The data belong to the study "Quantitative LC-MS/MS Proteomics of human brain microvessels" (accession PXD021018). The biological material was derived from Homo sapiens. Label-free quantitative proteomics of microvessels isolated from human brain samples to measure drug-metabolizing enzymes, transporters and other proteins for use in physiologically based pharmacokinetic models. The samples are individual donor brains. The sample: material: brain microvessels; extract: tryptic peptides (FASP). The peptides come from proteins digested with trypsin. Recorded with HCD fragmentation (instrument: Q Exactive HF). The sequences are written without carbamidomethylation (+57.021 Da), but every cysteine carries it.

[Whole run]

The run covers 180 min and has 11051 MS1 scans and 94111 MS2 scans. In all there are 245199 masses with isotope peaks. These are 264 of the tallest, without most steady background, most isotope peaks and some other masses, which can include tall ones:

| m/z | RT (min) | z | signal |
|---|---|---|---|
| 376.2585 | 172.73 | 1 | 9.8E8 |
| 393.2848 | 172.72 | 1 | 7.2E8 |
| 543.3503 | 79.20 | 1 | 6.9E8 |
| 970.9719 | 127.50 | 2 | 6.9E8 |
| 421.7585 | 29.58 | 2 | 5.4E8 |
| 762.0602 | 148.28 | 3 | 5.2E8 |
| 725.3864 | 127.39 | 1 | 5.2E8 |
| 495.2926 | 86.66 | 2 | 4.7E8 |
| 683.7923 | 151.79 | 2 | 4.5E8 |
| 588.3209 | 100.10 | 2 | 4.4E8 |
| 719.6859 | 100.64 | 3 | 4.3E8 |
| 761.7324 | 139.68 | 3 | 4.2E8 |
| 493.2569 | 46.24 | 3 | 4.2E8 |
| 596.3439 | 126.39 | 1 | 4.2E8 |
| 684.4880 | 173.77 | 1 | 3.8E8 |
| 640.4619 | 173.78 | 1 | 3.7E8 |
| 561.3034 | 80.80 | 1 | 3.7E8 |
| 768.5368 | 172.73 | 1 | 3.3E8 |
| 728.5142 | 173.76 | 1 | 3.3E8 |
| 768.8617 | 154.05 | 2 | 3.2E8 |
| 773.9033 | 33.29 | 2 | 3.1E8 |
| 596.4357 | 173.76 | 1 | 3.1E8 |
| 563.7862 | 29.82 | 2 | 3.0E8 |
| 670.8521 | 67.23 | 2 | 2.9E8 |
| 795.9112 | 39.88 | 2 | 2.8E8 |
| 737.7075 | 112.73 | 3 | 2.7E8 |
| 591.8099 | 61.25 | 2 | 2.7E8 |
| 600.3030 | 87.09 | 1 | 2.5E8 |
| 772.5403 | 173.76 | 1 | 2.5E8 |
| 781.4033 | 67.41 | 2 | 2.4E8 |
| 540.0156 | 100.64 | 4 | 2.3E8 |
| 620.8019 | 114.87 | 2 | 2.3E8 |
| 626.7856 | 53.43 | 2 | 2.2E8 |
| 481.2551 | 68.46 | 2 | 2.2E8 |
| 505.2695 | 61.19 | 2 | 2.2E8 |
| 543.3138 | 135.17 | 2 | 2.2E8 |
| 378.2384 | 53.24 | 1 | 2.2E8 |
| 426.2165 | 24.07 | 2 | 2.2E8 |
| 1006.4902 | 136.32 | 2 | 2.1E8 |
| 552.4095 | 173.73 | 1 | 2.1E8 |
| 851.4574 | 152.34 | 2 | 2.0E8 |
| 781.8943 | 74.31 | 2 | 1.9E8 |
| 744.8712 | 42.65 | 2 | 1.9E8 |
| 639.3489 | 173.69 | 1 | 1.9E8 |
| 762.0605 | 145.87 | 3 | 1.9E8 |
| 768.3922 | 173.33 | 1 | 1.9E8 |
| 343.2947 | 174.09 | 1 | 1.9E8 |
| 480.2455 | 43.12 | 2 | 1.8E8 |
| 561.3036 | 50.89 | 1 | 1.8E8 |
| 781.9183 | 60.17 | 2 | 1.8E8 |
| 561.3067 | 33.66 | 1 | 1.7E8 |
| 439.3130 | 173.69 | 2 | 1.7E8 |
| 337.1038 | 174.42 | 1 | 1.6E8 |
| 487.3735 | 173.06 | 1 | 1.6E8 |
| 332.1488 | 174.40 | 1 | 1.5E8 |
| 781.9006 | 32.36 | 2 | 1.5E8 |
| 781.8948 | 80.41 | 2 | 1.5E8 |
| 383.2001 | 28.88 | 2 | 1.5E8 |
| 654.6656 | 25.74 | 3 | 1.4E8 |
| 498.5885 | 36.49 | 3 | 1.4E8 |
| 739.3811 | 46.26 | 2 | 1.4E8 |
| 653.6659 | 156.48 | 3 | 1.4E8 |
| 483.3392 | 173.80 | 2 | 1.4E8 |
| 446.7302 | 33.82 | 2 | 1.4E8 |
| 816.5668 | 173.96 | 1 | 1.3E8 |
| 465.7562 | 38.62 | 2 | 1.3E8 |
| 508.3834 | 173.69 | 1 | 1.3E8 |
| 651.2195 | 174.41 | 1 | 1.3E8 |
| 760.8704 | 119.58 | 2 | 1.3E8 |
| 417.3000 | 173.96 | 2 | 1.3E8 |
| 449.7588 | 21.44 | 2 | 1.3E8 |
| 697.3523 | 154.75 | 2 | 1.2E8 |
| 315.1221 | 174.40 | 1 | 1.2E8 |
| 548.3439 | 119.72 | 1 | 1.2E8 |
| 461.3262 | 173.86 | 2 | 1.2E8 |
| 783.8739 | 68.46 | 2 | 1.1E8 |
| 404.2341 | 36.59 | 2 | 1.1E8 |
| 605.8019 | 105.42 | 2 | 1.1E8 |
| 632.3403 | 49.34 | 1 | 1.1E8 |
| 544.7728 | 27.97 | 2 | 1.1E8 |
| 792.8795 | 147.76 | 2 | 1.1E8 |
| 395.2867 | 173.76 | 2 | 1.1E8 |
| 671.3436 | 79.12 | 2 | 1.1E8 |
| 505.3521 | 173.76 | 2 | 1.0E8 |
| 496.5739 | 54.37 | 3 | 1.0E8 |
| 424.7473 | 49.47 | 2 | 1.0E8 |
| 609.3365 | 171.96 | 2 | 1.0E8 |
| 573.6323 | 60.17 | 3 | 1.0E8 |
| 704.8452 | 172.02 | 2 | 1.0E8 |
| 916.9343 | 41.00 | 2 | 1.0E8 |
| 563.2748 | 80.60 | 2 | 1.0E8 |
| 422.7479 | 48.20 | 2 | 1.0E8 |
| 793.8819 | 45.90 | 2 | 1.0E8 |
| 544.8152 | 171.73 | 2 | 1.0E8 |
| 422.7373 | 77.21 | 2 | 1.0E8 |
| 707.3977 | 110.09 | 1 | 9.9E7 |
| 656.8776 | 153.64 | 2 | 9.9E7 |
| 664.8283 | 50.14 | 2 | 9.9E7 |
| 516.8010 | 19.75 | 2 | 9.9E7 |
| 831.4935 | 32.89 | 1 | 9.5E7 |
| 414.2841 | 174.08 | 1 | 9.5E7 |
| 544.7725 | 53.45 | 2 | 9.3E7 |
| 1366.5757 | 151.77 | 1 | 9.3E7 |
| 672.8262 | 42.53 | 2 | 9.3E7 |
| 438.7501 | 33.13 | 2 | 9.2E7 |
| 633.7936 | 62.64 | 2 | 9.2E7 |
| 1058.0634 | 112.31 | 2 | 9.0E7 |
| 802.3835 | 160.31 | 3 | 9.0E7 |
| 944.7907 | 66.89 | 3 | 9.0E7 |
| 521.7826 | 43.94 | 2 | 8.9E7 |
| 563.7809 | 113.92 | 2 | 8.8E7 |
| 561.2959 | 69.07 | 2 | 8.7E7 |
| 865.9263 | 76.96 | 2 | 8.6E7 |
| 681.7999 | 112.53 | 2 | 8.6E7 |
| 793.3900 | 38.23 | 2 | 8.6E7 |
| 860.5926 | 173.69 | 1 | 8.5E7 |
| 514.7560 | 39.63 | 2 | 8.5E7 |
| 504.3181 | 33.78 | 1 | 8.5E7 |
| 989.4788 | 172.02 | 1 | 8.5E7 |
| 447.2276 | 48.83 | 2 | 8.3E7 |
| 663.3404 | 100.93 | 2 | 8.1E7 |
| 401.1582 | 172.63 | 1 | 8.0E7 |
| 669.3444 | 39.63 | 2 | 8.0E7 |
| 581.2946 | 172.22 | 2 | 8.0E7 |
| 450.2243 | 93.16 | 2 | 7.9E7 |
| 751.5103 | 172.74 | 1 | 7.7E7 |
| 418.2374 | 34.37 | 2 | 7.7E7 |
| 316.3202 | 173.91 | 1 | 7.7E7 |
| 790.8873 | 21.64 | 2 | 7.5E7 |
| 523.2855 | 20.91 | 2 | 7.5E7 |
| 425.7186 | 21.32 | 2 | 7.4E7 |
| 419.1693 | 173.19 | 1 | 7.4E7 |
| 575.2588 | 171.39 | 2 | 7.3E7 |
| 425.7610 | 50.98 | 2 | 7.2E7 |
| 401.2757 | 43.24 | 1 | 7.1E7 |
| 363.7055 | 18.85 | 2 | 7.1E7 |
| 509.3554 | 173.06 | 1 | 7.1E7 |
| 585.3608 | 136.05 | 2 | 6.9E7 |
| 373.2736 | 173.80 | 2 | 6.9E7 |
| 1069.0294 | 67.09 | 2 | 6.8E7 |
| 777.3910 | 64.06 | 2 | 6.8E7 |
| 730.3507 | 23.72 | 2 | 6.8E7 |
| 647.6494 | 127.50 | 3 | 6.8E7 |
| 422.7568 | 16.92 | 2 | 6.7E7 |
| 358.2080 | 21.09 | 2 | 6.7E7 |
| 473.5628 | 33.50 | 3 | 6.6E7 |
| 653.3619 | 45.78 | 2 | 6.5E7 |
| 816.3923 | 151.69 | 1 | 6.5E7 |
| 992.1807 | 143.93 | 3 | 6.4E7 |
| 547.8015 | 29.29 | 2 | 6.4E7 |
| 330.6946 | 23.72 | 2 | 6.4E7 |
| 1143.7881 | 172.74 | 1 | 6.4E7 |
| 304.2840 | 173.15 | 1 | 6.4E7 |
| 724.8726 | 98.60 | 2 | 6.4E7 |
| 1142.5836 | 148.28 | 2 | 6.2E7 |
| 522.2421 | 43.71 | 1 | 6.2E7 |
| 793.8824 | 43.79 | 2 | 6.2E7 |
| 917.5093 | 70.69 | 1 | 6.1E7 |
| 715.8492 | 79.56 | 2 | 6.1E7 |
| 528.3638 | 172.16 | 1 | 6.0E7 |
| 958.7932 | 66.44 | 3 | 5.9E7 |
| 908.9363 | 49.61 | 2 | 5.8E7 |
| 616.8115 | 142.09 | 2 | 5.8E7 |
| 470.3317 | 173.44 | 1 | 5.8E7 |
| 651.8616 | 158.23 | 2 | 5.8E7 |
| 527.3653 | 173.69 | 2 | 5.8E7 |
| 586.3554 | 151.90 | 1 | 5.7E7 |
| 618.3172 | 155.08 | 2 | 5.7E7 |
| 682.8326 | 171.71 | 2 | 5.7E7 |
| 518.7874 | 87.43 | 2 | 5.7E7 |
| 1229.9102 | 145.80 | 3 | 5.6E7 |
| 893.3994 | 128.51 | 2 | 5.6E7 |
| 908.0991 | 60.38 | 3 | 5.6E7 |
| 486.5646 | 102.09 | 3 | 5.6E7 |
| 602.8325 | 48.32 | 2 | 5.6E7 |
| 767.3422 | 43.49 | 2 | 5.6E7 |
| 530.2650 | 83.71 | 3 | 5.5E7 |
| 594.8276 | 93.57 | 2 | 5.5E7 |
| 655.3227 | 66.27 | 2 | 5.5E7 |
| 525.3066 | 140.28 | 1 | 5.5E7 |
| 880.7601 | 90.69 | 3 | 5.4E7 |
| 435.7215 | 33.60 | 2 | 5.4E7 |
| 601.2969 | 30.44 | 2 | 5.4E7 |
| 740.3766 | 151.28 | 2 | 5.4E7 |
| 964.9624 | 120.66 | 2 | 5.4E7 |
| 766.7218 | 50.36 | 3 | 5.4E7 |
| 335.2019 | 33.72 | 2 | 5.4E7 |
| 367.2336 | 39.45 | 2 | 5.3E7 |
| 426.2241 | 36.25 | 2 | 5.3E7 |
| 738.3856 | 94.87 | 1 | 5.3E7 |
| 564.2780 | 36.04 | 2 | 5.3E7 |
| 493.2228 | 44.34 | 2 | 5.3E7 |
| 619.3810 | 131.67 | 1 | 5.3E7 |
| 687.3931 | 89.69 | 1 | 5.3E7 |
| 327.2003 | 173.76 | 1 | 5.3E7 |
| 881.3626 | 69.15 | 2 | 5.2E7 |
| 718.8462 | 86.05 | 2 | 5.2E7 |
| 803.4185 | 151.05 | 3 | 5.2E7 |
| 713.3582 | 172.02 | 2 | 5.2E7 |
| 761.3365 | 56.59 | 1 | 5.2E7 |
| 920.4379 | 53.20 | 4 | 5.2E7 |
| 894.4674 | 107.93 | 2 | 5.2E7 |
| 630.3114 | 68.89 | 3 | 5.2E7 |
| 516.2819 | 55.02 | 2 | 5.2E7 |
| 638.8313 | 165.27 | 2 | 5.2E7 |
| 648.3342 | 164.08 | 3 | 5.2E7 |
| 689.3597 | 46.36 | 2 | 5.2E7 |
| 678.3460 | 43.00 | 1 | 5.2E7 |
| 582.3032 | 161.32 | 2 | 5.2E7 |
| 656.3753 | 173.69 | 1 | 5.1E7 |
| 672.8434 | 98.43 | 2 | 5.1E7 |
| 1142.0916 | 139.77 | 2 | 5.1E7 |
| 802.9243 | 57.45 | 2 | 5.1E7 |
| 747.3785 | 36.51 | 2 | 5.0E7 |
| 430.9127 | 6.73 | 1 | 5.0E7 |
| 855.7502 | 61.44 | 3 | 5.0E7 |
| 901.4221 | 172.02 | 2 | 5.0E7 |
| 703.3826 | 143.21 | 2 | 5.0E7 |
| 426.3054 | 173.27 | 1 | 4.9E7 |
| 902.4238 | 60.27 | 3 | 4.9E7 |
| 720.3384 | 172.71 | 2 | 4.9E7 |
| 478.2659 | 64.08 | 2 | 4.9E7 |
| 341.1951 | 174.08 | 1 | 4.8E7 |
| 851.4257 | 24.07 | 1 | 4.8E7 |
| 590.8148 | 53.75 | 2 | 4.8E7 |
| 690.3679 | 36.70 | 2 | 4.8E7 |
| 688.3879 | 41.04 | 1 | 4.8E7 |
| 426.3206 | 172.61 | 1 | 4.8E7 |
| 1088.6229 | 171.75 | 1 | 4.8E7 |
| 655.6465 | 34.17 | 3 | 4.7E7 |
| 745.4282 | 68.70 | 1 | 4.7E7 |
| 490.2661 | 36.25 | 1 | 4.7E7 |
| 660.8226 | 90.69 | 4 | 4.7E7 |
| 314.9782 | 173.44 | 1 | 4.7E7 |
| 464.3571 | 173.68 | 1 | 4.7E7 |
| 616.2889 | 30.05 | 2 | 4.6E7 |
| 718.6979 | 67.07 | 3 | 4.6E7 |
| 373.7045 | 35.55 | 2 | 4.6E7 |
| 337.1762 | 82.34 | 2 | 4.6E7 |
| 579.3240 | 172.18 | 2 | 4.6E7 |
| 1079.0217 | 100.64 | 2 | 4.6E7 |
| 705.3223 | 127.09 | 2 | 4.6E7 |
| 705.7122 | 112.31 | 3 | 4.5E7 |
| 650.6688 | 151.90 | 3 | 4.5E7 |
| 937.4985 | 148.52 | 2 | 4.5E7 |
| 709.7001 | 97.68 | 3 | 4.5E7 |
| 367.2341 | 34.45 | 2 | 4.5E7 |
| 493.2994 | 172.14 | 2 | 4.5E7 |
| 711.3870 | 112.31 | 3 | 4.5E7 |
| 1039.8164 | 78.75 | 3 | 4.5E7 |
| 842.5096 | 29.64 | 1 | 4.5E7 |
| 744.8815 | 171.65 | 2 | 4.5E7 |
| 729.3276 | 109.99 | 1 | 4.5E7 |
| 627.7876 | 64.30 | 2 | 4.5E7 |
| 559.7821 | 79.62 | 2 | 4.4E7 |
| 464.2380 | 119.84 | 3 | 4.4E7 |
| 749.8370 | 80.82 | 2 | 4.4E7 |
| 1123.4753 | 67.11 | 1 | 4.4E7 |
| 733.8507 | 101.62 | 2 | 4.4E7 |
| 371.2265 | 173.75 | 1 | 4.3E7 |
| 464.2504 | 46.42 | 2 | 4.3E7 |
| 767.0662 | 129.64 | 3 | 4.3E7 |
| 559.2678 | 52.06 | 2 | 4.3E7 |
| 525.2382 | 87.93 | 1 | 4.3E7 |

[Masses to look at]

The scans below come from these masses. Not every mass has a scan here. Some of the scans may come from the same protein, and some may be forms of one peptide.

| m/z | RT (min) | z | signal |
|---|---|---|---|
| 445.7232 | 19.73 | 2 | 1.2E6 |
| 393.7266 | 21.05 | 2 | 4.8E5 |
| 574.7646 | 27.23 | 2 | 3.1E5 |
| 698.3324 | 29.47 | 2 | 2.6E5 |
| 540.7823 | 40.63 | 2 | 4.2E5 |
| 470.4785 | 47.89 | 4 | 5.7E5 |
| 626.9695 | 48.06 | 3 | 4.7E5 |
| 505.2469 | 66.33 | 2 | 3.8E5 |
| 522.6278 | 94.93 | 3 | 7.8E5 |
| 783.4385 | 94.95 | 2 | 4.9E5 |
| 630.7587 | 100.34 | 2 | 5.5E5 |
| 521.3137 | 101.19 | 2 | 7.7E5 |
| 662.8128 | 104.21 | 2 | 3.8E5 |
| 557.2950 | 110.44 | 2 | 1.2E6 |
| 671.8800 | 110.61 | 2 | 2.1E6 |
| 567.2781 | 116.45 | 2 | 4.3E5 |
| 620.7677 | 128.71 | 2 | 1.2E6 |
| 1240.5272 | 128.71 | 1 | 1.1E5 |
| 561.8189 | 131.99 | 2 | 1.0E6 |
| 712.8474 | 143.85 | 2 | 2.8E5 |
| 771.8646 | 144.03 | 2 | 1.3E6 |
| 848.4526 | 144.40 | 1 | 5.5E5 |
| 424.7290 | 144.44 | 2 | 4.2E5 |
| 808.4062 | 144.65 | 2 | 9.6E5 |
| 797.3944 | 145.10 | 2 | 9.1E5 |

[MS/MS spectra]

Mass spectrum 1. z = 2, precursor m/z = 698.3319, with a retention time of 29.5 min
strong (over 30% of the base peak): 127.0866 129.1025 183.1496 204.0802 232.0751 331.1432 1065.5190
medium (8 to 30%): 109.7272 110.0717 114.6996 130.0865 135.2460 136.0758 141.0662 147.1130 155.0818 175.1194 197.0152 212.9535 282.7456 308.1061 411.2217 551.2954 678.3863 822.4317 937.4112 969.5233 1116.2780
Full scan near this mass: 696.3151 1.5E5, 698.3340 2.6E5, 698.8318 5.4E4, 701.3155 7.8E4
Peak labels:
  147.1130 y_1 +K
  411.2217 y_3 +TY
  678.3863 y_6 +GPI
  822.4317 y_8 +GS
  1065.5190 y_10 +NE
  232.0751 b_2 +CA
  331.1432 b_3 +V
  129.1025 y_1-H2O
  130.0865 y_1-NH3
  204.0802 a_2
  127.0866 int(GP-CO)
  155.0818 int(GP)
  136.0758 imm Y
Top hit: CAVNEGSGPITYK
Confidence: high
Protein: Platelet endothelial cell adhesion molecule (PECAM1, P16284)

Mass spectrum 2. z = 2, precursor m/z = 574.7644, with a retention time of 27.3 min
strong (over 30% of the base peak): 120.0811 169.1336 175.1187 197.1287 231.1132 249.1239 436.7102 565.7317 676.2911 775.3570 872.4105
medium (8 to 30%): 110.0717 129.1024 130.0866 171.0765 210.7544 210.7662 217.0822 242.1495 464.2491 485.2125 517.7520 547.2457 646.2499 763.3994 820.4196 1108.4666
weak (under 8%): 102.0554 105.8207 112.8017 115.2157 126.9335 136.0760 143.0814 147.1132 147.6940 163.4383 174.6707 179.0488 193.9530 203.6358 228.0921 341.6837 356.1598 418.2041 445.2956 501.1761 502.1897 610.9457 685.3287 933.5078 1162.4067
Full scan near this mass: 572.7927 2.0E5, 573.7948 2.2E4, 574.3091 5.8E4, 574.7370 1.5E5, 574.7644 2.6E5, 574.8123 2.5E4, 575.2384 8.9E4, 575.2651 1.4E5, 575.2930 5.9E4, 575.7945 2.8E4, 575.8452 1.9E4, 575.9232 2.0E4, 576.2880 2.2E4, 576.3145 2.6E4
Peak labels:
  175.1187 y_1 +R
  418.2041 y_3 +QD
  547.2457 y_4 +E
  676.2911 y_5 +E
  775.3570 y_6 +V
  872.4105 y_7 +P
  436.7102 y_7++
  356.1598 b_3-H2O
  102.0554 a_1
  249.1239 a_2
  169.1336 int(PV-CO)
  197.1287 int(PV)
  120.0811 imm F
Top hit: EFPVEEQDR
Confidence: high
Protein: Platelet endothelial cell adhesion molecule (PECAM1, P16284)

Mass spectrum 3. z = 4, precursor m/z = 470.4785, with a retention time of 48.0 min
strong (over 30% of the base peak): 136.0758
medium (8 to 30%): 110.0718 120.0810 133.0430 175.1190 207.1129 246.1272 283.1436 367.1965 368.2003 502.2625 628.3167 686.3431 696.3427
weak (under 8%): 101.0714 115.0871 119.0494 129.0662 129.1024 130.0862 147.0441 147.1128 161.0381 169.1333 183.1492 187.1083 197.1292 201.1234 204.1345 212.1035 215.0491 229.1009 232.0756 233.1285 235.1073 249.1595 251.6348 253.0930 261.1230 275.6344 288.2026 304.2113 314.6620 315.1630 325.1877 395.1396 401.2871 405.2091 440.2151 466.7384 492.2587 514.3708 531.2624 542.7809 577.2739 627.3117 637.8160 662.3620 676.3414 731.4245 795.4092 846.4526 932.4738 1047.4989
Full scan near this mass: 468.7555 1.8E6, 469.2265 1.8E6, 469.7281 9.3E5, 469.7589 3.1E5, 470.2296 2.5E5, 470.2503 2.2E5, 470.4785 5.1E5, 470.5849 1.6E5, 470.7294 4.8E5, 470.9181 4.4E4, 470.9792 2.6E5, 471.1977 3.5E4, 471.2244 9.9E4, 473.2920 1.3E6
Peak labels:
  175.1190 y_1 +R
  405.2091 y_3 +TE
  502.2625 y_4 +P
  251.6348 y_4++
  696.3427 y_6 +GH
  795.4092 y_7 +V
  932.4738 y_8 +H
  466.7384 y_8++
  1047.4989 y_9 +D
  637.8160 y_11++ +NL
  686.3431 y_12++ +P
  235.1073 b_2 +YA
  395.1396 b_3 +C
  207.1129 a_2
  212.1035 int(PN)
  232.0756 int(AC)
  253.0930 int(DH)
  325.1877 int(LPN)
  440.2151 int(PNLD)
  577.2739 int(PNLDH)
  676.3414 int(PNLDHV)
  110.0718 imm H
  133.0430 imm C(cam)
  136.0758 imm Y
Top hit: YACLPNLDHVGHPTER
Confidence: high
Protein: NADH-cytochrome b5 reductase 3 (CYB5R3, P00387)

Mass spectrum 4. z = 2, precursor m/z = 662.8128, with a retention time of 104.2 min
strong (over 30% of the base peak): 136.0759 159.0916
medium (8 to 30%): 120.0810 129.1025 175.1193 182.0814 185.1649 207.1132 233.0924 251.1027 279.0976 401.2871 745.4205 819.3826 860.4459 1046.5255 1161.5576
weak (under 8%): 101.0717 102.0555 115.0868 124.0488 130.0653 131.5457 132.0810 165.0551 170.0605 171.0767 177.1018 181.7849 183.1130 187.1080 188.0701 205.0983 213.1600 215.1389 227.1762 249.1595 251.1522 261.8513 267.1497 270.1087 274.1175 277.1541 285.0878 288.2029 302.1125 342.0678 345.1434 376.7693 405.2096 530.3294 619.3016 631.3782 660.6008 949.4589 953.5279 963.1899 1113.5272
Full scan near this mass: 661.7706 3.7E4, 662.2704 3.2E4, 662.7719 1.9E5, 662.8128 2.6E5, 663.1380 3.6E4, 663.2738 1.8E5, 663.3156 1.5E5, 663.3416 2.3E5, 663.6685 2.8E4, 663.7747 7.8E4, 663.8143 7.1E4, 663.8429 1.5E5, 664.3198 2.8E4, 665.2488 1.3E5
Peak labels:
  175.1193 y_1 +R
  288.2029 y_2 +I
  401.2871 y_3 +L
  530.3294 y_4 +E
  631.3782 y_5 +T
  745.4205 y_6 +N
  860.4459 y_7 +D
  1046.5255 y_8 +W
  1161.5576 y_9 +D
  279.0976 b_2 +YD
  251.1027 a_2
  227.1762 int(LI)
  274.1175 int(DW-CO)
  302.1125 int(DW)
  345.1434 int(NTE)
  102.0555 imm E
  136.0759 imm Y
  159.0916 imm W
Top hit: YDWDNTELIR
Confidence: high
Protein: Coatomer subunit beta' (COPB2, P35606)

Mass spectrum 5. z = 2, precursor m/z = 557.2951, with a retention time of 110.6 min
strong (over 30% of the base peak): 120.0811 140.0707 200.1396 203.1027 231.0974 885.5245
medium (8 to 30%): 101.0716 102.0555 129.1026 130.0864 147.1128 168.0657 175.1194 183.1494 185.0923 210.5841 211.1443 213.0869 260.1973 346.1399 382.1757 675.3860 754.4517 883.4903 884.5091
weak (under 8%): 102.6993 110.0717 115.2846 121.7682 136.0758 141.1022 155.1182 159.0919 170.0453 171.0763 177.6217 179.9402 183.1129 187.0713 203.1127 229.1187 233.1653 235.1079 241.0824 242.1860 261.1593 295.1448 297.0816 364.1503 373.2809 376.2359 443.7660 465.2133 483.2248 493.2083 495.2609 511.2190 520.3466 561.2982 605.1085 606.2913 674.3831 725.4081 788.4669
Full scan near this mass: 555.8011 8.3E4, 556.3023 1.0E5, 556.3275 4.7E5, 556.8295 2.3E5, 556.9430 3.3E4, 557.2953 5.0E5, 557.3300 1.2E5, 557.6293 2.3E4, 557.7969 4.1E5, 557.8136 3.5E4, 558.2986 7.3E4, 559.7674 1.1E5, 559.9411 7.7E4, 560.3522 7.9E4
Peak labels:
  147.1128 y_1 +K
  260.1973 y_2 +L
  373.2809 y_3 +I
  520.3466 y_4 +F
  754.4517 y_6 +SF
  883.4903 y_7 +E
  231.0974 b_2 +TE
  129.1026 y_1-H2O
  130.0864 y_1-NH3
  242.1860 y_2-H2O
  213.0869 b_2-H2O
  203.1027 a_2
  346.1399 int(ESF-H2O)
  364.1503 int(ESF)
  382.1757 int(SFF)
  495.2609 int(SFFI)
  511.2190 int(ESFF)
  102.0555 imm E
  120.0811 imm F
Top hit: TEESFFILK
Confidence: high
Protein: Coatomer subunit beta' (COPB2, P35606)

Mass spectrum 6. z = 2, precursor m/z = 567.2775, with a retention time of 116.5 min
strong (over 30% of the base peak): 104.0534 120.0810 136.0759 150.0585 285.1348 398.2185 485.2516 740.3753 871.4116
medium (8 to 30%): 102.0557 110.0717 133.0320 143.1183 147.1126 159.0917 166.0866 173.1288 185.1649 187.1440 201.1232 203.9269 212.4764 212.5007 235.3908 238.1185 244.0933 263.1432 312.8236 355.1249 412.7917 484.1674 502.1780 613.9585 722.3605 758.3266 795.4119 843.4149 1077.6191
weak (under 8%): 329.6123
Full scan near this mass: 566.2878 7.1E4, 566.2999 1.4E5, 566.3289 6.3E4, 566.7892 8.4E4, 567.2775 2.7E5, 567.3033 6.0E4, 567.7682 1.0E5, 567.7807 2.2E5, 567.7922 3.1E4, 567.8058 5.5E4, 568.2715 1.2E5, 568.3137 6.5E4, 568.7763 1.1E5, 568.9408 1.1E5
Peak labels:
  150.0585 y_1 +M
  263.1432 y_2 +I
  285.1348 b_2 +FH
  398.2185 b_3 +I
  485.2516 b_4 +S
  740.3753 b_7 +PTG
  871.4116 b_8 +M
  722.3605 b_7-H2O
  843.4149 a_8
  173.1288 int(IS-CO)
  201.1232 int(IS)
  104.0534 imm M
  110.0717 imm H
  120.0810 imm F
Top hit: FHISPTGMIM
Confidence: high
Protein: Platelet endothelial cell adhesion molecule (PECAM1, P16284)

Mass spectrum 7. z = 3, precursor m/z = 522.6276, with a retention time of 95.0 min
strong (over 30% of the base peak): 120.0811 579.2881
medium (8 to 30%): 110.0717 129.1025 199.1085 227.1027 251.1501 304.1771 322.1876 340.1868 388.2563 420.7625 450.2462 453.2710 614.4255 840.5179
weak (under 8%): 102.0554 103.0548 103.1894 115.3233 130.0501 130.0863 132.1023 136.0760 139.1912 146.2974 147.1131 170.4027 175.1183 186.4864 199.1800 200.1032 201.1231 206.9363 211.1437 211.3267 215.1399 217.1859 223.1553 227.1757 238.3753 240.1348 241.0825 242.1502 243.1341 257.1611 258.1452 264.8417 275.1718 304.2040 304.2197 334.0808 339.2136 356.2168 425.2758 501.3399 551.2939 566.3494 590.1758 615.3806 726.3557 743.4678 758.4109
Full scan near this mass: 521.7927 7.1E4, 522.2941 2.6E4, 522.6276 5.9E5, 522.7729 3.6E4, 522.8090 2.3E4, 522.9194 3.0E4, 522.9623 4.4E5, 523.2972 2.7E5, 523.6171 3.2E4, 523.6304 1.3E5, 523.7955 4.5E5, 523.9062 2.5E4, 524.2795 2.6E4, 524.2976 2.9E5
Peak labels:
  147.1131 y_1 +K
  275.1718 y_2 +Q
  388.2563 y_3 +I
  501.3399 y_4 +I
  614.4255 y_5 +I
  743.4678 y_6 +E
  840.5179 y_7 +P
  420.7625 y_7++
  251.1501 b_2 +HL
  322.1876 b_3 +A
  450.2462 b_4 +Q
  579.2881 b_5 +E
  726.3557 b_6 +F
  129.1025 y_1-H2O
  130.0863 y_1-NH3
  257.1611 y_2-H2O
  258.1452 y_2-NH3
  304.1771 b_3-H2O
  223.1553 a_2
  551.2939 a_5
  199.1085 int(PE-CO)
  199.1800 int(II-CO)
  200.1032 int(AQ)
  215.1399 int(EI-CO)
  227.1027 int(PE)
  227.1757 int(II)
  242.1502 int(IQ)
  243.1341 int(EI)
  340.1868 int(PEI)
  356.2168 int(EII)
  453.2710 int(PEII)
  102.0554 imm E
  110.0717 imm H
  120.0811 imm F
Top hit: HLAQEFPEIIIQK
Confidence: high
Protein: Platelet endothelial cell adhesion molecule (PECAM1, P16284)

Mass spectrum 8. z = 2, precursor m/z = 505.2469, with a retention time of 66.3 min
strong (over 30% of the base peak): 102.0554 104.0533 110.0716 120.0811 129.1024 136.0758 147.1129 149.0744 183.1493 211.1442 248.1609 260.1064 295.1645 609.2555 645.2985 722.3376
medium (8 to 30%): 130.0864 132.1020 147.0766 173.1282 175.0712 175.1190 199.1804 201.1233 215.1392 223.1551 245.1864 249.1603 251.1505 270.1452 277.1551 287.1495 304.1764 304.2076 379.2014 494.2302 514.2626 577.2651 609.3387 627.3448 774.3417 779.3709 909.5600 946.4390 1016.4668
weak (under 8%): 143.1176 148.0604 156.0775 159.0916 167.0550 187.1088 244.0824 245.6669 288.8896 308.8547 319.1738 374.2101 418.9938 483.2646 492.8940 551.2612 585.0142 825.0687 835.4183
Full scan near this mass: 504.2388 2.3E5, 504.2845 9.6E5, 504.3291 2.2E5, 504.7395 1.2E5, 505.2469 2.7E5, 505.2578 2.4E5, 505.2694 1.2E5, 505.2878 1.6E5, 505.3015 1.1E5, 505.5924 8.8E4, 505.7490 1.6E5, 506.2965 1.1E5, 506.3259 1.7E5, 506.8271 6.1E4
Peak labels:
  147.1129 y_1 +K
  248.1609 y_2 +T
  379.2014 y_3 +M
  494.2302 y_4 +D
  609.2555 y_5 +D
  722.3376 y_6 +L
  835.4183 y_7 +L
  175.0712 b_2 +SS
  129.1024 y_1-H2O
  130.0864 y_1-NH3
  270.1452 b_3-H2O
  147.0766 a_2
  104.0533 imm M
Top hit: SSLLDDMTK
Confidence: high
Protein: Zyxin (ZYX, Q15942)

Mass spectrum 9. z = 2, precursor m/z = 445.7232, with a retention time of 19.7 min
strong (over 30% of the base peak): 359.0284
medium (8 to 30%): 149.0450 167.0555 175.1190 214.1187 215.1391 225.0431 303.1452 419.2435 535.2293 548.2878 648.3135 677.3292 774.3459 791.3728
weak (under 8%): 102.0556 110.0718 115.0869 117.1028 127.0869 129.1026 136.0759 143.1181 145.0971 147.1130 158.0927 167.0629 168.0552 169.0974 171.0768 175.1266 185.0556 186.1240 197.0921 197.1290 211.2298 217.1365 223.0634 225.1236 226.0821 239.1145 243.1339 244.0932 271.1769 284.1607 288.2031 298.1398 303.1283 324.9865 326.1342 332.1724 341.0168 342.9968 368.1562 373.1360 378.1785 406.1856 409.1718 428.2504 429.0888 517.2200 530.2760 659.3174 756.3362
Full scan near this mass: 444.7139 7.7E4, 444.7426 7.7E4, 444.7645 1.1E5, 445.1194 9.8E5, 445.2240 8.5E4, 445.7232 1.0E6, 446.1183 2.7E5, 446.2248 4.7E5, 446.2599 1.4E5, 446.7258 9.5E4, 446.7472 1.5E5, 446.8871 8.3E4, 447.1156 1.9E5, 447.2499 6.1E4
Peak labels:
  175.1190 y_1 +R
  288.2031 y_2 +I
  419.2435 y_3 +M
  548.2878 y_4 +E
  677.3292 y_5 +E
  791.3728 y_6 +N
  214.1187 b_2 +VN
  158.0927 y_1-NH3
  271.1769 y_2-NH3
  530.2760 y_4-H2O
  659.3174 y_5-H2O
  774.3459 y_6-NH3
  197.0921 b_2-NH3
  326.1342 b_3-NH3
  186.1240 a_2
  373.1360 int(NEE)
  102.0556 imm E
Top hit: VNEEMIR
Confidence: high
Protein: NADH-cytochrome b5 reductase 3 (CYB5R3, P00387)

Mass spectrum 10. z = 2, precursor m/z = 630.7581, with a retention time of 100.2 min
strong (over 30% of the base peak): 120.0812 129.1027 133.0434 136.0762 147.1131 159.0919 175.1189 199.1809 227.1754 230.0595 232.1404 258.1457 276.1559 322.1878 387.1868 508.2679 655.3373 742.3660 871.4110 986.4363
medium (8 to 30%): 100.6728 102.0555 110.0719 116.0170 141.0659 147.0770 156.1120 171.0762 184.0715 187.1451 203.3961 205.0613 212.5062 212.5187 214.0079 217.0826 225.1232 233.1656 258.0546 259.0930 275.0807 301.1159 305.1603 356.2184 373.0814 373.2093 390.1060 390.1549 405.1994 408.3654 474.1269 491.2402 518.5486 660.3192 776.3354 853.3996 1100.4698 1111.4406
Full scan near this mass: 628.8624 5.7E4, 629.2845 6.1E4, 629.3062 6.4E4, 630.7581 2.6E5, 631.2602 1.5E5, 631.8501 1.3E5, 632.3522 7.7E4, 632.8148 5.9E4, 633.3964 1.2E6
Peak labels:
  175.1189 y_1 +R
  322.1878 y_2 +F
  508.2679 y_3 +W
  655.3373 y_4 +F
  742.3660 y_5 +S
  871.4110 y_6 +E
  986.4363 y_7 +D
  1100.4698 y_8 +N
  275.0807 b_2 +CN
  390.1060 b_3 +D
  305.1603 y_2-NH3
  491.2402 y_3-NH3
  853.3996 y_6-H2O
  258.0546 b_2-NH3
  373.0814 b_3-NH3
  133.0434 a_1
  217.0826 int(ES)
  102.0555 imm E
  120.0812 imm F
  159.0919 imm W
Top hit: CNDESFWFR
Confidence: high
Protein: OCIA domain-containing protein 1 (OCIAD1, Q9NX40)

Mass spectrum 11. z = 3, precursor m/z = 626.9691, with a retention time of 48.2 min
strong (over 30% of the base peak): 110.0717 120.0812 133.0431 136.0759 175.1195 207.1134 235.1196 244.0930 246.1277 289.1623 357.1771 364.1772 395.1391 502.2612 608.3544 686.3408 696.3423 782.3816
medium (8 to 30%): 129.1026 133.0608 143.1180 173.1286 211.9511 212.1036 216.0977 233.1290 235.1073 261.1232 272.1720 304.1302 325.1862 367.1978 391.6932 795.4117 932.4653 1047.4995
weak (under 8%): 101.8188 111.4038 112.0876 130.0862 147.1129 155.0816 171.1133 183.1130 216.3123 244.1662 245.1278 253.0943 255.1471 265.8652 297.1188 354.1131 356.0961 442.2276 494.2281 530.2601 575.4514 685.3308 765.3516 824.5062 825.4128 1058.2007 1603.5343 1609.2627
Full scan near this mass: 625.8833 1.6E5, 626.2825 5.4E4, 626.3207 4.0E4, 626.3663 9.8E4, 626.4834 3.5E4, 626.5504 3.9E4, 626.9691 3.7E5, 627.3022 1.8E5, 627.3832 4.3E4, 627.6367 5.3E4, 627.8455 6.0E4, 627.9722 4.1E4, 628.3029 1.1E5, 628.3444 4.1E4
Same neutral mass as scan 3, in a different charge state and at about the same time. The peaks in common include scan 3's b_3, y_1, y_4, y_6, y_7, y_8, y_9 and y_12++.
Peak labels:
  175.1195 y_1 +R
  502.2612 y_4 +PTE
  696.3423 y_6 +GH
  795.4117 y_7 +V
  932.4653 y_8 +H
  1047.4995 y_9 +D
  686.3408 y_12++ +PNL
  235.1073 b_2 +YA
  395.1391 b_3 +C
  207.1134 a_2
  325.1862 int(LPN)
  110.0717 imm H
  112.0876 imm R-NH3
  133.0431 imm C(cam)
  136.0759 imm Y
Top hit: YACLPNLDHVGHPTER
Confidence: high
Protein: NADH-cytochrome b5 reductase 3 (CYB5R3, P00387)

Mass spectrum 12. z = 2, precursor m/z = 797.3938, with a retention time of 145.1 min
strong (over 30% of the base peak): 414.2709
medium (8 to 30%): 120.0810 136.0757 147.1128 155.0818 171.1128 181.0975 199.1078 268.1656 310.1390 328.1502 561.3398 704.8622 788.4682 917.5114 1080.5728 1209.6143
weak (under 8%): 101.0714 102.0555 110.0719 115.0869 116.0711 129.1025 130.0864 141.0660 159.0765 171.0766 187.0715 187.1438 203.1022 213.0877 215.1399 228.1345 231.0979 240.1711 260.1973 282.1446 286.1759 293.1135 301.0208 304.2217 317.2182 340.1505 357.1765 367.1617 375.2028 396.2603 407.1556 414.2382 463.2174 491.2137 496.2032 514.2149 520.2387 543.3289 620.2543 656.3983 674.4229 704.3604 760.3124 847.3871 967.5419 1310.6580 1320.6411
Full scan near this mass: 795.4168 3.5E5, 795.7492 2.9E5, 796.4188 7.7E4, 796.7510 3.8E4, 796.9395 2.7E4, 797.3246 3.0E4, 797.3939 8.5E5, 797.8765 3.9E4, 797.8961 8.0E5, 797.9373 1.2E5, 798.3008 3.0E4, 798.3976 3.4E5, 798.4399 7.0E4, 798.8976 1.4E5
Peak labels:
  147.1128 y_1 +K
  260.1973 y_2 +L
  317.2182 y_3 +G
  414.2709 y_4 +P
  561.3398 y_5 +F
  674.4229 y_6 +L
  788.4682 y_7 +N
  917.5114 y_8 +E
  1080.5728 y_9 +Y
  1209.6143 y_10 +E
  1310.6580 y_11 +T
  704.3604 y_12++ +P
  187.0715 b_2 +AD
  514.2149 b_5 +PTE
  129.1025 y_1-H2O
  130.0864 y_1-NH3
  396.2603 y_4-H2O
  367.1617 b_4-H2O
  496.2032 b_5-H2O
  159.0765 a_2
  155.0818 int(PG)
  171.1128 int(GL)
  181.0975 int(PT-H2O)
  199.1078 int(PT)
  203.1022 int(TE-CO)
  213.0877 int(DP)
  228.1345 int(NL)
  231.0979 int(TE)
  268.1656 int(PGL)
  293.1135 int(EY)
  310.1390 int(PTE-H2O)
  328.1502 int(PTE)
  357.1765 int(ENL)
  375.2028 int(NLF)
  407.1556 int(YEN)
  491.2137 int(PTEY)
  520.2387 int(YENL)
  620.2543 int(PTEYE)
  102.0555 imm E
  120.0810 imm F
  136.0757 imm Y
  704.8622 y_12++ isotope
Top hit: ADPTEYENLFPGLK
Confidence: high
Protein: Coatomer subunit beta' (COPB2, P35606)

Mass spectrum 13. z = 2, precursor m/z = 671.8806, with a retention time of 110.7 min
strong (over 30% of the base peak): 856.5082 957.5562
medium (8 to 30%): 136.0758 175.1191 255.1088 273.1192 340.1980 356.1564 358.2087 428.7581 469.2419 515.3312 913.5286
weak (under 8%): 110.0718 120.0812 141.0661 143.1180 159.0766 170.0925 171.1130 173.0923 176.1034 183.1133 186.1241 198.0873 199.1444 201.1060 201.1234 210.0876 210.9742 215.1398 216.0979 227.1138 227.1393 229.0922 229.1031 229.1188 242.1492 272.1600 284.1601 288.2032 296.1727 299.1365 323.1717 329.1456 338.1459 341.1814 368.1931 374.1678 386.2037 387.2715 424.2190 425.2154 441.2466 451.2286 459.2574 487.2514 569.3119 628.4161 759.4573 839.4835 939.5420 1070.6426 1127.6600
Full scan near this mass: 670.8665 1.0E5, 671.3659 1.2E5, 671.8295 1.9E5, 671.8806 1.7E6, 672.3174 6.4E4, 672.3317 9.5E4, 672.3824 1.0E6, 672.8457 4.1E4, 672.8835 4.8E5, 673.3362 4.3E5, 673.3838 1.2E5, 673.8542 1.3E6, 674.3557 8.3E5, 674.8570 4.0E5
Peak labels:
  175.1191 y_1 +R
  288.2032 y_2 +I
  387.2715 y_3 +V
  515.3312 y_4 +Q
  628.4161 y_5 +L
  759.4573 y_6 +M
  856.5082 y_7 +P
  428.7581 y_7++
  957.5562 y_8 +T
  1070.6426 y_9 +I
  1127.6600 y_10 +G
  216.0979 b_3 +GGT
  273.1192 b_4 +G
  386.2037 b_5 +I
  487.2514 b_6 +T
  839.4835 y_7-NH3
  939.5420 y_8-H2O
  198.0873 b_3-H2O
  255.1088 b_4-H2O
  368.1931 b_5-H2O
  469.2419 b_6-H2O
  358.2087 a_5
  459.2574 a_6
  141.0661 int(GT-H2O)
  143.1180 int(GI-CO)
  159.0766 int(GT)
  171.1130 int(GI)
  201.1060 int(PM-CO)
  215.1398 int(IT)
  229.1031 int(PM)
  242.1492 int(LQ)
  272.1600 int(TGI)
  569.3119 int(PMLQV)
Top hit: GGTGITPMLQVIR
Confidence: high
Protein: NADH-cytochrome b5 reductase 3 (CYB5R3, P00387)

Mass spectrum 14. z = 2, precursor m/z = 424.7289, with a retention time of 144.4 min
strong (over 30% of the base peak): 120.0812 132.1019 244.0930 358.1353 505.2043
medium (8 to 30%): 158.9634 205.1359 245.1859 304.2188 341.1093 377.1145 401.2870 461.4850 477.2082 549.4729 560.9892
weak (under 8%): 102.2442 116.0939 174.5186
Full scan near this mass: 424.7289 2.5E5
Peak labels:
  132.1019 y_1 +L
  245.1859 y_2 +I
  244.0930 b_2 +DQ
  358.1353 b_3 +N
  505.2043 b_4 +F
  341.1093 b_3-NH3
  477.2082 a_4
  120.0812 imm F
Top hit: DQNFVIL
Confidence: high
Protein: Platelet endothelial cell adhesion molecule (PECAM1, P16284)

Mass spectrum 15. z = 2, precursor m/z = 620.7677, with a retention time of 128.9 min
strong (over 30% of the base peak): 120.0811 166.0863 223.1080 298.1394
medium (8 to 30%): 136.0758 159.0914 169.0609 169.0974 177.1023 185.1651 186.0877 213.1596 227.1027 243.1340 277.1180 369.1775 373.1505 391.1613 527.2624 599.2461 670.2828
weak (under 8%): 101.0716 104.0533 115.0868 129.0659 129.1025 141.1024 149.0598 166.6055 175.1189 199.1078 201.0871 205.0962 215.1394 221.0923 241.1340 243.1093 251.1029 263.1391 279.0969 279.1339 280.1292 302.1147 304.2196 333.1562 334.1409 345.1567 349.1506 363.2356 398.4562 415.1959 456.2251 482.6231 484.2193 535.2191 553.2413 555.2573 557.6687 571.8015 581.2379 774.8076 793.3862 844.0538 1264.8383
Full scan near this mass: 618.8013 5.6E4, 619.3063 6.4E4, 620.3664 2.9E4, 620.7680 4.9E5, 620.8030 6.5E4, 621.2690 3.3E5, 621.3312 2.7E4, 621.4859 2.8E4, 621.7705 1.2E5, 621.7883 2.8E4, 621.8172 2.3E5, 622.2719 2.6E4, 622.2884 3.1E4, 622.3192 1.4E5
Peak labels:
  166.0863 y_1 +F
  223.1080 y_2 +G
  169.0974 b_2 +AP
  298.1394 b_3 +E
  369.1775 b_4 +A
  555.2573 b_5 +W
  670.2828 b_6 +D
  205.0962 y_2-H2O
  333.1562 y_3-H2O
  334.1409 y_3-NH3
  391.1613 y_4-NH3
  280.1292 b_3-H2O
  141.1024 a_2
  527.2624 a_5
  186.0877 int(GQ)
  199.1078 int(PE-CO)
  201.0871 int(EA)
  221.0923 int(YG)
  227.1027 int(PE)
  243.1093 int(GQG)
  251.1029 int(DY-CO)
  279.0969 int(DY)
  302.1147 int(WD)
  349.1506 int(YGQ)
  373.1505 int(AWD)
  484.2193 int(PEAW)
  599.2461 int(PEAWD)
  101.0716 imm Q
  120.0811 imm F
  136.0758 imm Y
  159.0914 imm W
Top hit: APEAWDYGQGF
Confidence: high
Protein: NADH-cytochrome b5 reductase 3 (CYB5R3, P00387)

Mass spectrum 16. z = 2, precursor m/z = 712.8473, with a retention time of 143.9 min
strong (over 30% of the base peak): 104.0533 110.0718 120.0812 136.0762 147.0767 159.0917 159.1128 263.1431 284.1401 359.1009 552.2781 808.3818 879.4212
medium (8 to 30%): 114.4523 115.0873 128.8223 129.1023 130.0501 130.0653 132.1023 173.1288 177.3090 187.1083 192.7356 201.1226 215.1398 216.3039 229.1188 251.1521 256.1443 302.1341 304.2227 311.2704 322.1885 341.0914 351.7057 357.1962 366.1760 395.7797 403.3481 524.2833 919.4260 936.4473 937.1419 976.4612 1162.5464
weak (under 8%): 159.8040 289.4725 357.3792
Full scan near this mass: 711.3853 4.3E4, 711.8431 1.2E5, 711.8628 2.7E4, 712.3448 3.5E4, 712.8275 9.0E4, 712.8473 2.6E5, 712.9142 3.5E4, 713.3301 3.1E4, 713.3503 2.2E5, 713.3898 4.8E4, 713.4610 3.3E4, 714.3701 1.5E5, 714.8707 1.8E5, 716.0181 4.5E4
Peak labels:
  132.1023 y_1 +L
  263.1431 y_2 +M
  187.1083 b_2 +SV
  302.1341 b_3 +D
  552.2781 b_5 +LH
  879.4212 b_8 +PTE
  976.4612 b_9 +P
  1162.5464 b_10 +W
  159.1128 a_2
  524.2833 a_5
  201.1226 int(DL-CO)
  229.1188 int(DL)
  251.1521 int(LH)
  256.1443 int(PW-CO)
  284.1401 int(PW)
  366.1760 int(DLH)
  104.0533 imm M
  110.0718 imm H
  159.0917 imm W
Top hit: SVDLHPTEPWML
Confidence: high
Protein: Coatomer subunit beta' (COPB2, P35606)

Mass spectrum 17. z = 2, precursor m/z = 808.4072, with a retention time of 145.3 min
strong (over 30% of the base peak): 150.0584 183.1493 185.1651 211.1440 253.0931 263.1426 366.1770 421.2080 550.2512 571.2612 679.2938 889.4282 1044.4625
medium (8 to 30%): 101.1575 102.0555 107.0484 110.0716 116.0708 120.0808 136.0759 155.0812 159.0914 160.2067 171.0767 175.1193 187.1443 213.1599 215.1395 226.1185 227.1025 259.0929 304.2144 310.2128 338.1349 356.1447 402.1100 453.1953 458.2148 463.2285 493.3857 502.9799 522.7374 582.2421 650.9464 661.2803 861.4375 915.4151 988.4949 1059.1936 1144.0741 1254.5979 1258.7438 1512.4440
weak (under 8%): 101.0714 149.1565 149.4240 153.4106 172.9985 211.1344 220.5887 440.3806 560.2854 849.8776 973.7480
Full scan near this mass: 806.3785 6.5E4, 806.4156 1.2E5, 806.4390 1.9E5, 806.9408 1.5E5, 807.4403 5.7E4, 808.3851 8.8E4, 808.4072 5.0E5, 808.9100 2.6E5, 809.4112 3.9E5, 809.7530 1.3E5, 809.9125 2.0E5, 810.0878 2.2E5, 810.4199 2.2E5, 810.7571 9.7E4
Peak labels:
  150.0584 y_1 +M
  263.1426 y_2 +L
  253.0931 b_2 +DH
  366.1770 b_3 +L
  463.2285 b_4 +P
  560.2854 b_5 +P
  915.4151 b_8 +PEE
  458.2148 b_8++
  1044.4625 b_9 +E
  522.7374 b_9++
  571.2612 b_10++ +P
  1254.5979 b_11 +L
  310.2128 int(PLV)
  338.1349 int(PEE-H2O)
  356.1447 int(PEE)
  421.2080 int(PPPE)
  453.1953 int(PPEE)
  550.2512 int(PPPEE)
  582.2421 int(PPEEE)
  679.2938 int(PPPEEE)
  102.0555 imm E
  110.0716 imm H
Top hit: DHLPPPEEEPLVLM
Confidence: high
Protein: NADH-cytochrome b5 reductase 3 (CYB5R3, P00387)

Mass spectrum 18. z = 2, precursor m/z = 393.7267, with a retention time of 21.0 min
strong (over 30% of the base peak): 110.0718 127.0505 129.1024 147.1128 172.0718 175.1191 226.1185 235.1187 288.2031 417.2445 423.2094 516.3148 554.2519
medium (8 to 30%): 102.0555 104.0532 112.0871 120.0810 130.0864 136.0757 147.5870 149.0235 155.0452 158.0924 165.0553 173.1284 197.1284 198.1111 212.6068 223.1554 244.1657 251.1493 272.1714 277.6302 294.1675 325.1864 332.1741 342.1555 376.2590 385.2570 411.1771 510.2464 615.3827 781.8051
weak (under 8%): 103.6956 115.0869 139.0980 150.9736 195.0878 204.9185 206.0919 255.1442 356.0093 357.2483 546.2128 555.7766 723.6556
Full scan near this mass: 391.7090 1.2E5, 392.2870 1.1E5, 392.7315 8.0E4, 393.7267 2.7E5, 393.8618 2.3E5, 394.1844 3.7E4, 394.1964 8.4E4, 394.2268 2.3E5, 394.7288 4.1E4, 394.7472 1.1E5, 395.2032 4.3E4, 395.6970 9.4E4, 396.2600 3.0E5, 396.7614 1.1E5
Peak labels:
  175.1191 y_1 +R
  288.2031 y_2 +L
  417.2445 y_3 +E
  516.3148 y_4 +V
  615.3827 y_5 +V
  172.0718 b_2 +GN
  158.0924 y_1-NH3
  155.0452 b_2-NH3
  102.0555 imm E
  112.0871 imm R-NH3
Top hit: GNVVELR
Confidence: high
Protein: Ras GTPase-activating protein-binding protein 2 (G3BP2, Q9UN86) (or a close relative)

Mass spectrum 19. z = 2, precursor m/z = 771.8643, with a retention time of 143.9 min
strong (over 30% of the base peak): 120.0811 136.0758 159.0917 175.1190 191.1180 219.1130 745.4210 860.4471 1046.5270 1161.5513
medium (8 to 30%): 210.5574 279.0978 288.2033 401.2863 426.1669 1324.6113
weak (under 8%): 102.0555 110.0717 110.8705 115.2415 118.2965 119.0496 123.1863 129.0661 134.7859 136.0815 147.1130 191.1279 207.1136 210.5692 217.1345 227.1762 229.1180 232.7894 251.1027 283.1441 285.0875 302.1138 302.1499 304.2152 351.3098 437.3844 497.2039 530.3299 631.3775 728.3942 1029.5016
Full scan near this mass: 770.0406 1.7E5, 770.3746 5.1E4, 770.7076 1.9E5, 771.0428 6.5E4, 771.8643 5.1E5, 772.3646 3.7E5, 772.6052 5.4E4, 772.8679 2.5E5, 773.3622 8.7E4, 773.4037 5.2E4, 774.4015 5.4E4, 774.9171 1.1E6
Relative to scan 4, the neutral mass is about 218.10 Da heavier. Shared peaks include that scan's y_2, y_3, y_4, y_5, y_6, y_7, y_8 and y_9. Moved by the same mass: that scan's b_2 to 497.2039 (b_4 here).
Peak labels:
  175.1190 y_1 +R
  288.2033 y_2 +I
  401.2863 y_3 +L
  530.3299 y_4 +E
  631.3775 y_5 +T
  745.4210 y_6 +N
  860.4471 y_7 +D
  1046.5270 y_8 +W
  1161.5513 y_9 +D
  1324.6113 y_10 +Y
  219.1130 b_2 +AF
  497.2039 b_4 +YD
  728.3942 y_6-NH3
  1029.5016 y_8-NH3
  191.1180 a_2
  227.1762 int(LI)
  251.1027 int(YD-CO)
  279.0978 int(YD)
  302.1138 int(DW)
  426.1669 int(FYD)
  102.0555 imm E
  120.0811 imm F
  136.0758 imm Y
  159.0917 imm W
Top hit: AFYDWDNTELIR
Confidence: high
Protein: Coatomer subunit beta' (COPB2, P35606)

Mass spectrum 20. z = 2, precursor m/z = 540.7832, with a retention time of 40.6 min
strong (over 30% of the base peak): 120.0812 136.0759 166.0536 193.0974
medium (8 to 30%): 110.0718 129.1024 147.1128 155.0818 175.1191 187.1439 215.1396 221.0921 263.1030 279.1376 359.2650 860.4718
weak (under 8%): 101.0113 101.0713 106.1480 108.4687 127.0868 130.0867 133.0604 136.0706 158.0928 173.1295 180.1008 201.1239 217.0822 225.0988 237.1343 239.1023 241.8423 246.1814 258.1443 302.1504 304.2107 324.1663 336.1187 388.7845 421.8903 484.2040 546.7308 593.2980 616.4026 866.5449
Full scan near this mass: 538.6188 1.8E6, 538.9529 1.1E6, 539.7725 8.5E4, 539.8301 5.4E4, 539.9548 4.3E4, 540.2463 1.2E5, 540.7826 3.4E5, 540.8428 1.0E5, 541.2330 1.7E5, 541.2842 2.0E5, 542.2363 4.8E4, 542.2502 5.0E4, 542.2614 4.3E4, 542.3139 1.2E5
Peak labels:
  147.1128 y_1 +K
  246.1814 y_2 +V
  359.2650 y_3 +I
  616.4026 y_6 +GSI
  860.4718 y_8 +DE
  221.0921 b_2 +GY
  336.1187 b_3 +D
  129.1024 y_1-H2O
  130.0867 y_1-NH3
  193.0974 a_2
  173.1295 int(SI-CO)
  201.1239 int(SI)
  258.1443 int(GSI)
  136.0759 imm Y
Top hit: GYDEGSIIVK
Confidence: high
Protein: Coatomer subunit beta' (COPB2, P35606)

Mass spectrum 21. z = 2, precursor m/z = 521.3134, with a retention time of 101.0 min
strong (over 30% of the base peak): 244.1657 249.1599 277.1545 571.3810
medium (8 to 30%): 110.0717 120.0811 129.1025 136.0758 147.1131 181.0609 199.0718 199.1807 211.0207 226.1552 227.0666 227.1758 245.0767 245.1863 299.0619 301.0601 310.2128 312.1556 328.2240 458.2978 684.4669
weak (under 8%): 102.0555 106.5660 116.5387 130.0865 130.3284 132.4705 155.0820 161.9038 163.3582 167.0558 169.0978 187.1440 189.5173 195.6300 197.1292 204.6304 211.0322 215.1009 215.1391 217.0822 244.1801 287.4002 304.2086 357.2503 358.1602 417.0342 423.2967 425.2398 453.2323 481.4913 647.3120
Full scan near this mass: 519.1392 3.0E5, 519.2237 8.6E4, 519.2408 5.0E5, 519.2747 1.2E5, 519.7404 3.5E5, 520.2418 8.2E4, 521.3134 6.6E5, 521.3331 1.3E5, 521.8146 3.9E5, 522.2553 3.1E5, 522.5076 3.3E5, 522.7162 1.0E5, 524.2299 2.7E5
Peak labels:
  147.1131 y_1 +K
  244.1657 y_2 +P
  357.2503 y_3 +L
  458.2978 y_4 +T
  571.3810 y_5 +L
  684.4669 y_6 +I
  245.0767 b_2 +ED
  358.1602 b_3 +I
  129.1025 y_1-H2O
  130.0865 y_1-NH3
  226.1552 y_2-H2O
  227.0666 b_2-H2O
  453.2323 b_4-H2O
  102.0555 a_1
  217.0822 a_2
  310.2128 int(ILT-H2O)
  328.2240 int(ILT)
Top hit: EDIILTLPK
Confidence: high
Protein: Probable ATP-dependent RNA helicase DDX6 (DDX6, P26196)

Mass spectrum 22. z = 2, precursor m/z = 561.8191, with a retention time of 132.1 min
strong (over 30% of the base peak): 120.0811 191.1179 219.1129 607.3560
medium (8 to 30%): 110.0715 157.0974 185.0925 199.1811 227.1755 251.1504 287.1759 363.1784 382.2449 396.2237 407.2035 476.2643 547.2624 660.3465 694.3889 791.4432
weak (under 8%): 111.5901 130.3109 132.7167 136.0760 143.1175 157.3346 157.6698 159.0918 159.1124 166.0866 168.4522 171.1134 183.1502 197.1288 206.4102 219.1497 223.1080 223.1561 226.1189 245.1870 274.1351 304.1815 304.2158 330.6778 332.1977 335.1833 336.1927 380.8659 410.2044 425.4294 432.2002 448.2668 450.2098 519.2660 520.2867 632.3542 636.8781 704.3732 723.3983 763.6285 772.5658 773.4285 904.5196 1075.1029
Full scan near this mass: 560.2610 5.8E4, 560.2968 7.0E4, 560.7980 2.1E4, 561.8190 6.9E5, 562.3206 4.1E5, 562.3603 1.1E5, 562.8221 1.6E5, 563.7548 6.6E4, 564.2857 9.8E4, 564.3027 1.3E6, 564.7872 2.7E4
Peak labels:
  245.1870 y_2 +IL
  382.2449 y_3 +H
  607.3560 y_5 +PQ
  304.1815 y_5++
  694.3889 y_6 +S
  791.4432 y_7 +P
  396.2237 y_7++
  904.5196 y_8 +L
  219.1129 b_2 +FA
  332.1977 b_3 +L
  227.1755 y_2-H2O
  773.4285 y_7-H2O
  191.1179 a_2
  157.0974 int(PS-CO)
  185.0925 int(PS)
  223.1561 int(HI-CO)
  226.1189 int(PQ)
  251.1504 int(HI)
  363.1784 int(PQH)
  410.2044 int(PSPQ)
  450.2098 int(SPQH)
  476.2643 int(PQHI)
  547.2624 int(PSPQH)
  660.3465 int(PSPQHI)
  110.0715 imm H
  120.0811 imm F
Top hit: FALPSPQHIL
Confidence: high
Protein: NADH-cytochrome b5 reductase 3 (CYB5R3, P00387)

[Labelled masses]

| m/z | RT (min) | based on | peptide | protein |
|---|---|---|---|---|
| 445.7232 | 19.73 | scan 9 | VNEEMIR | CYB5R3 |
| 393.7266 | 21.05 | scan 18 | GNVVELR | G3BP2 (or a close relative) |
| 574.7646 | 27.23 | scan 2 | EFPVEEQDR | PECAM1 |
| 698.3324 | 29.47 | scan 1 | CAVNEGSGPITYK | PECAM1 |
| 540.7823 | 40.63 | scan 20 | GYDEGSIIVK | COPB2 |
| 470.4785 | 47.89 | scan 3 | YACLPNLDHVGHPTER | CYB5R3 |
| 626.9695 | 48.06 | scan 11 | YACLPNLDHVGHPTER | CYB5R3 |
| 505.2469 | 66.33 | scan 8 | SSLLDDMTK | ZYX |
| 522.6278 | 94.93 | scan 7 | HLAQEFPEIIIQK | PECAM1 |
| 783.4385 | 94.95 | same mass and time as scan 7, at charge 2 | HLAQEFPEIIIQK | PECAM1 |
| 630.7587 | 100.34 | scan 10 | CNDESFWFR | OCIAD1 |
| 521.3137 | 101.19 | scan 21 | EDIILTLPK | DDX6 |
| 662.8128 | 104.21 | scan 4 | YDWDNTELIR | COPB2 |
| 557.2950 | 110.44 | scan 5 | TEESFFILK | COPB2 |
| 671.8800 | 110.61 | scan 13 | GGTGITPMLQVIR | CYB5R3 |
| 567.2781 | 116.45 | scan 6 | FHISPTGMIM | PECAM1 |
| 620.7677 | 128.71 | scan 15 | APEAWDYGQGF | CYB5R3 |
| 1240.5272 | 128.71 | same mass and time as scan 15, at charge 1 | APEAWDYGQGF | CYB5R3 |
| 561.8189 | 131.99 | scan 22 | FALPSPQHIL | CYB5R3 |
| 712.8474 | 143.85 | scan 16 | SVDLHPTEPWML | COPB2 |
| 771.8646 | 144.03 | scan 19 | AFYDWDNTELIR | COPB2 |
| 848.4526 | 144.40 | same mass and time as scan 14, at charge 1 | DQNFVIL | PECAM1 |
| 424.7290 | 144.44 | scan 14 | DQNFVIL | PECAM1 |
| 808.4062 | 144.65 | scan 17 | DHLPPPEEEPLVLM | CYB5R3 |
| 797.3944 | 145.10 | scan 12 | ADPTEYENLFPGLK | COPB2 |

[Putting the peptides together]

- Scans 1, 2, 6, 7 and 14: 5 peptides of Platelet endothelial cell adhesion molecule (PECAM1, P16284). These scans cover residues 185-200, 238-247, 262-274 and 523-535 of its 738 residues.
- Scans 3, 9, 11, 13, 15, 17 and 22: 6 peptides of NADH-cytochrome b5 reductase 3 (CYB5R3, P00387). These scans cover residues 62-71, 180-192, 242-273 and 282-297 of its 301 residues.
- Scans 4, 5, 12, 16, 19 and 20: 6 peptides of Coatomer subunit beta' (COPB2, P35606). These scans cover residues 20-31, 289-298, 448-459, 481-489 and 789-802 of its 906 residues.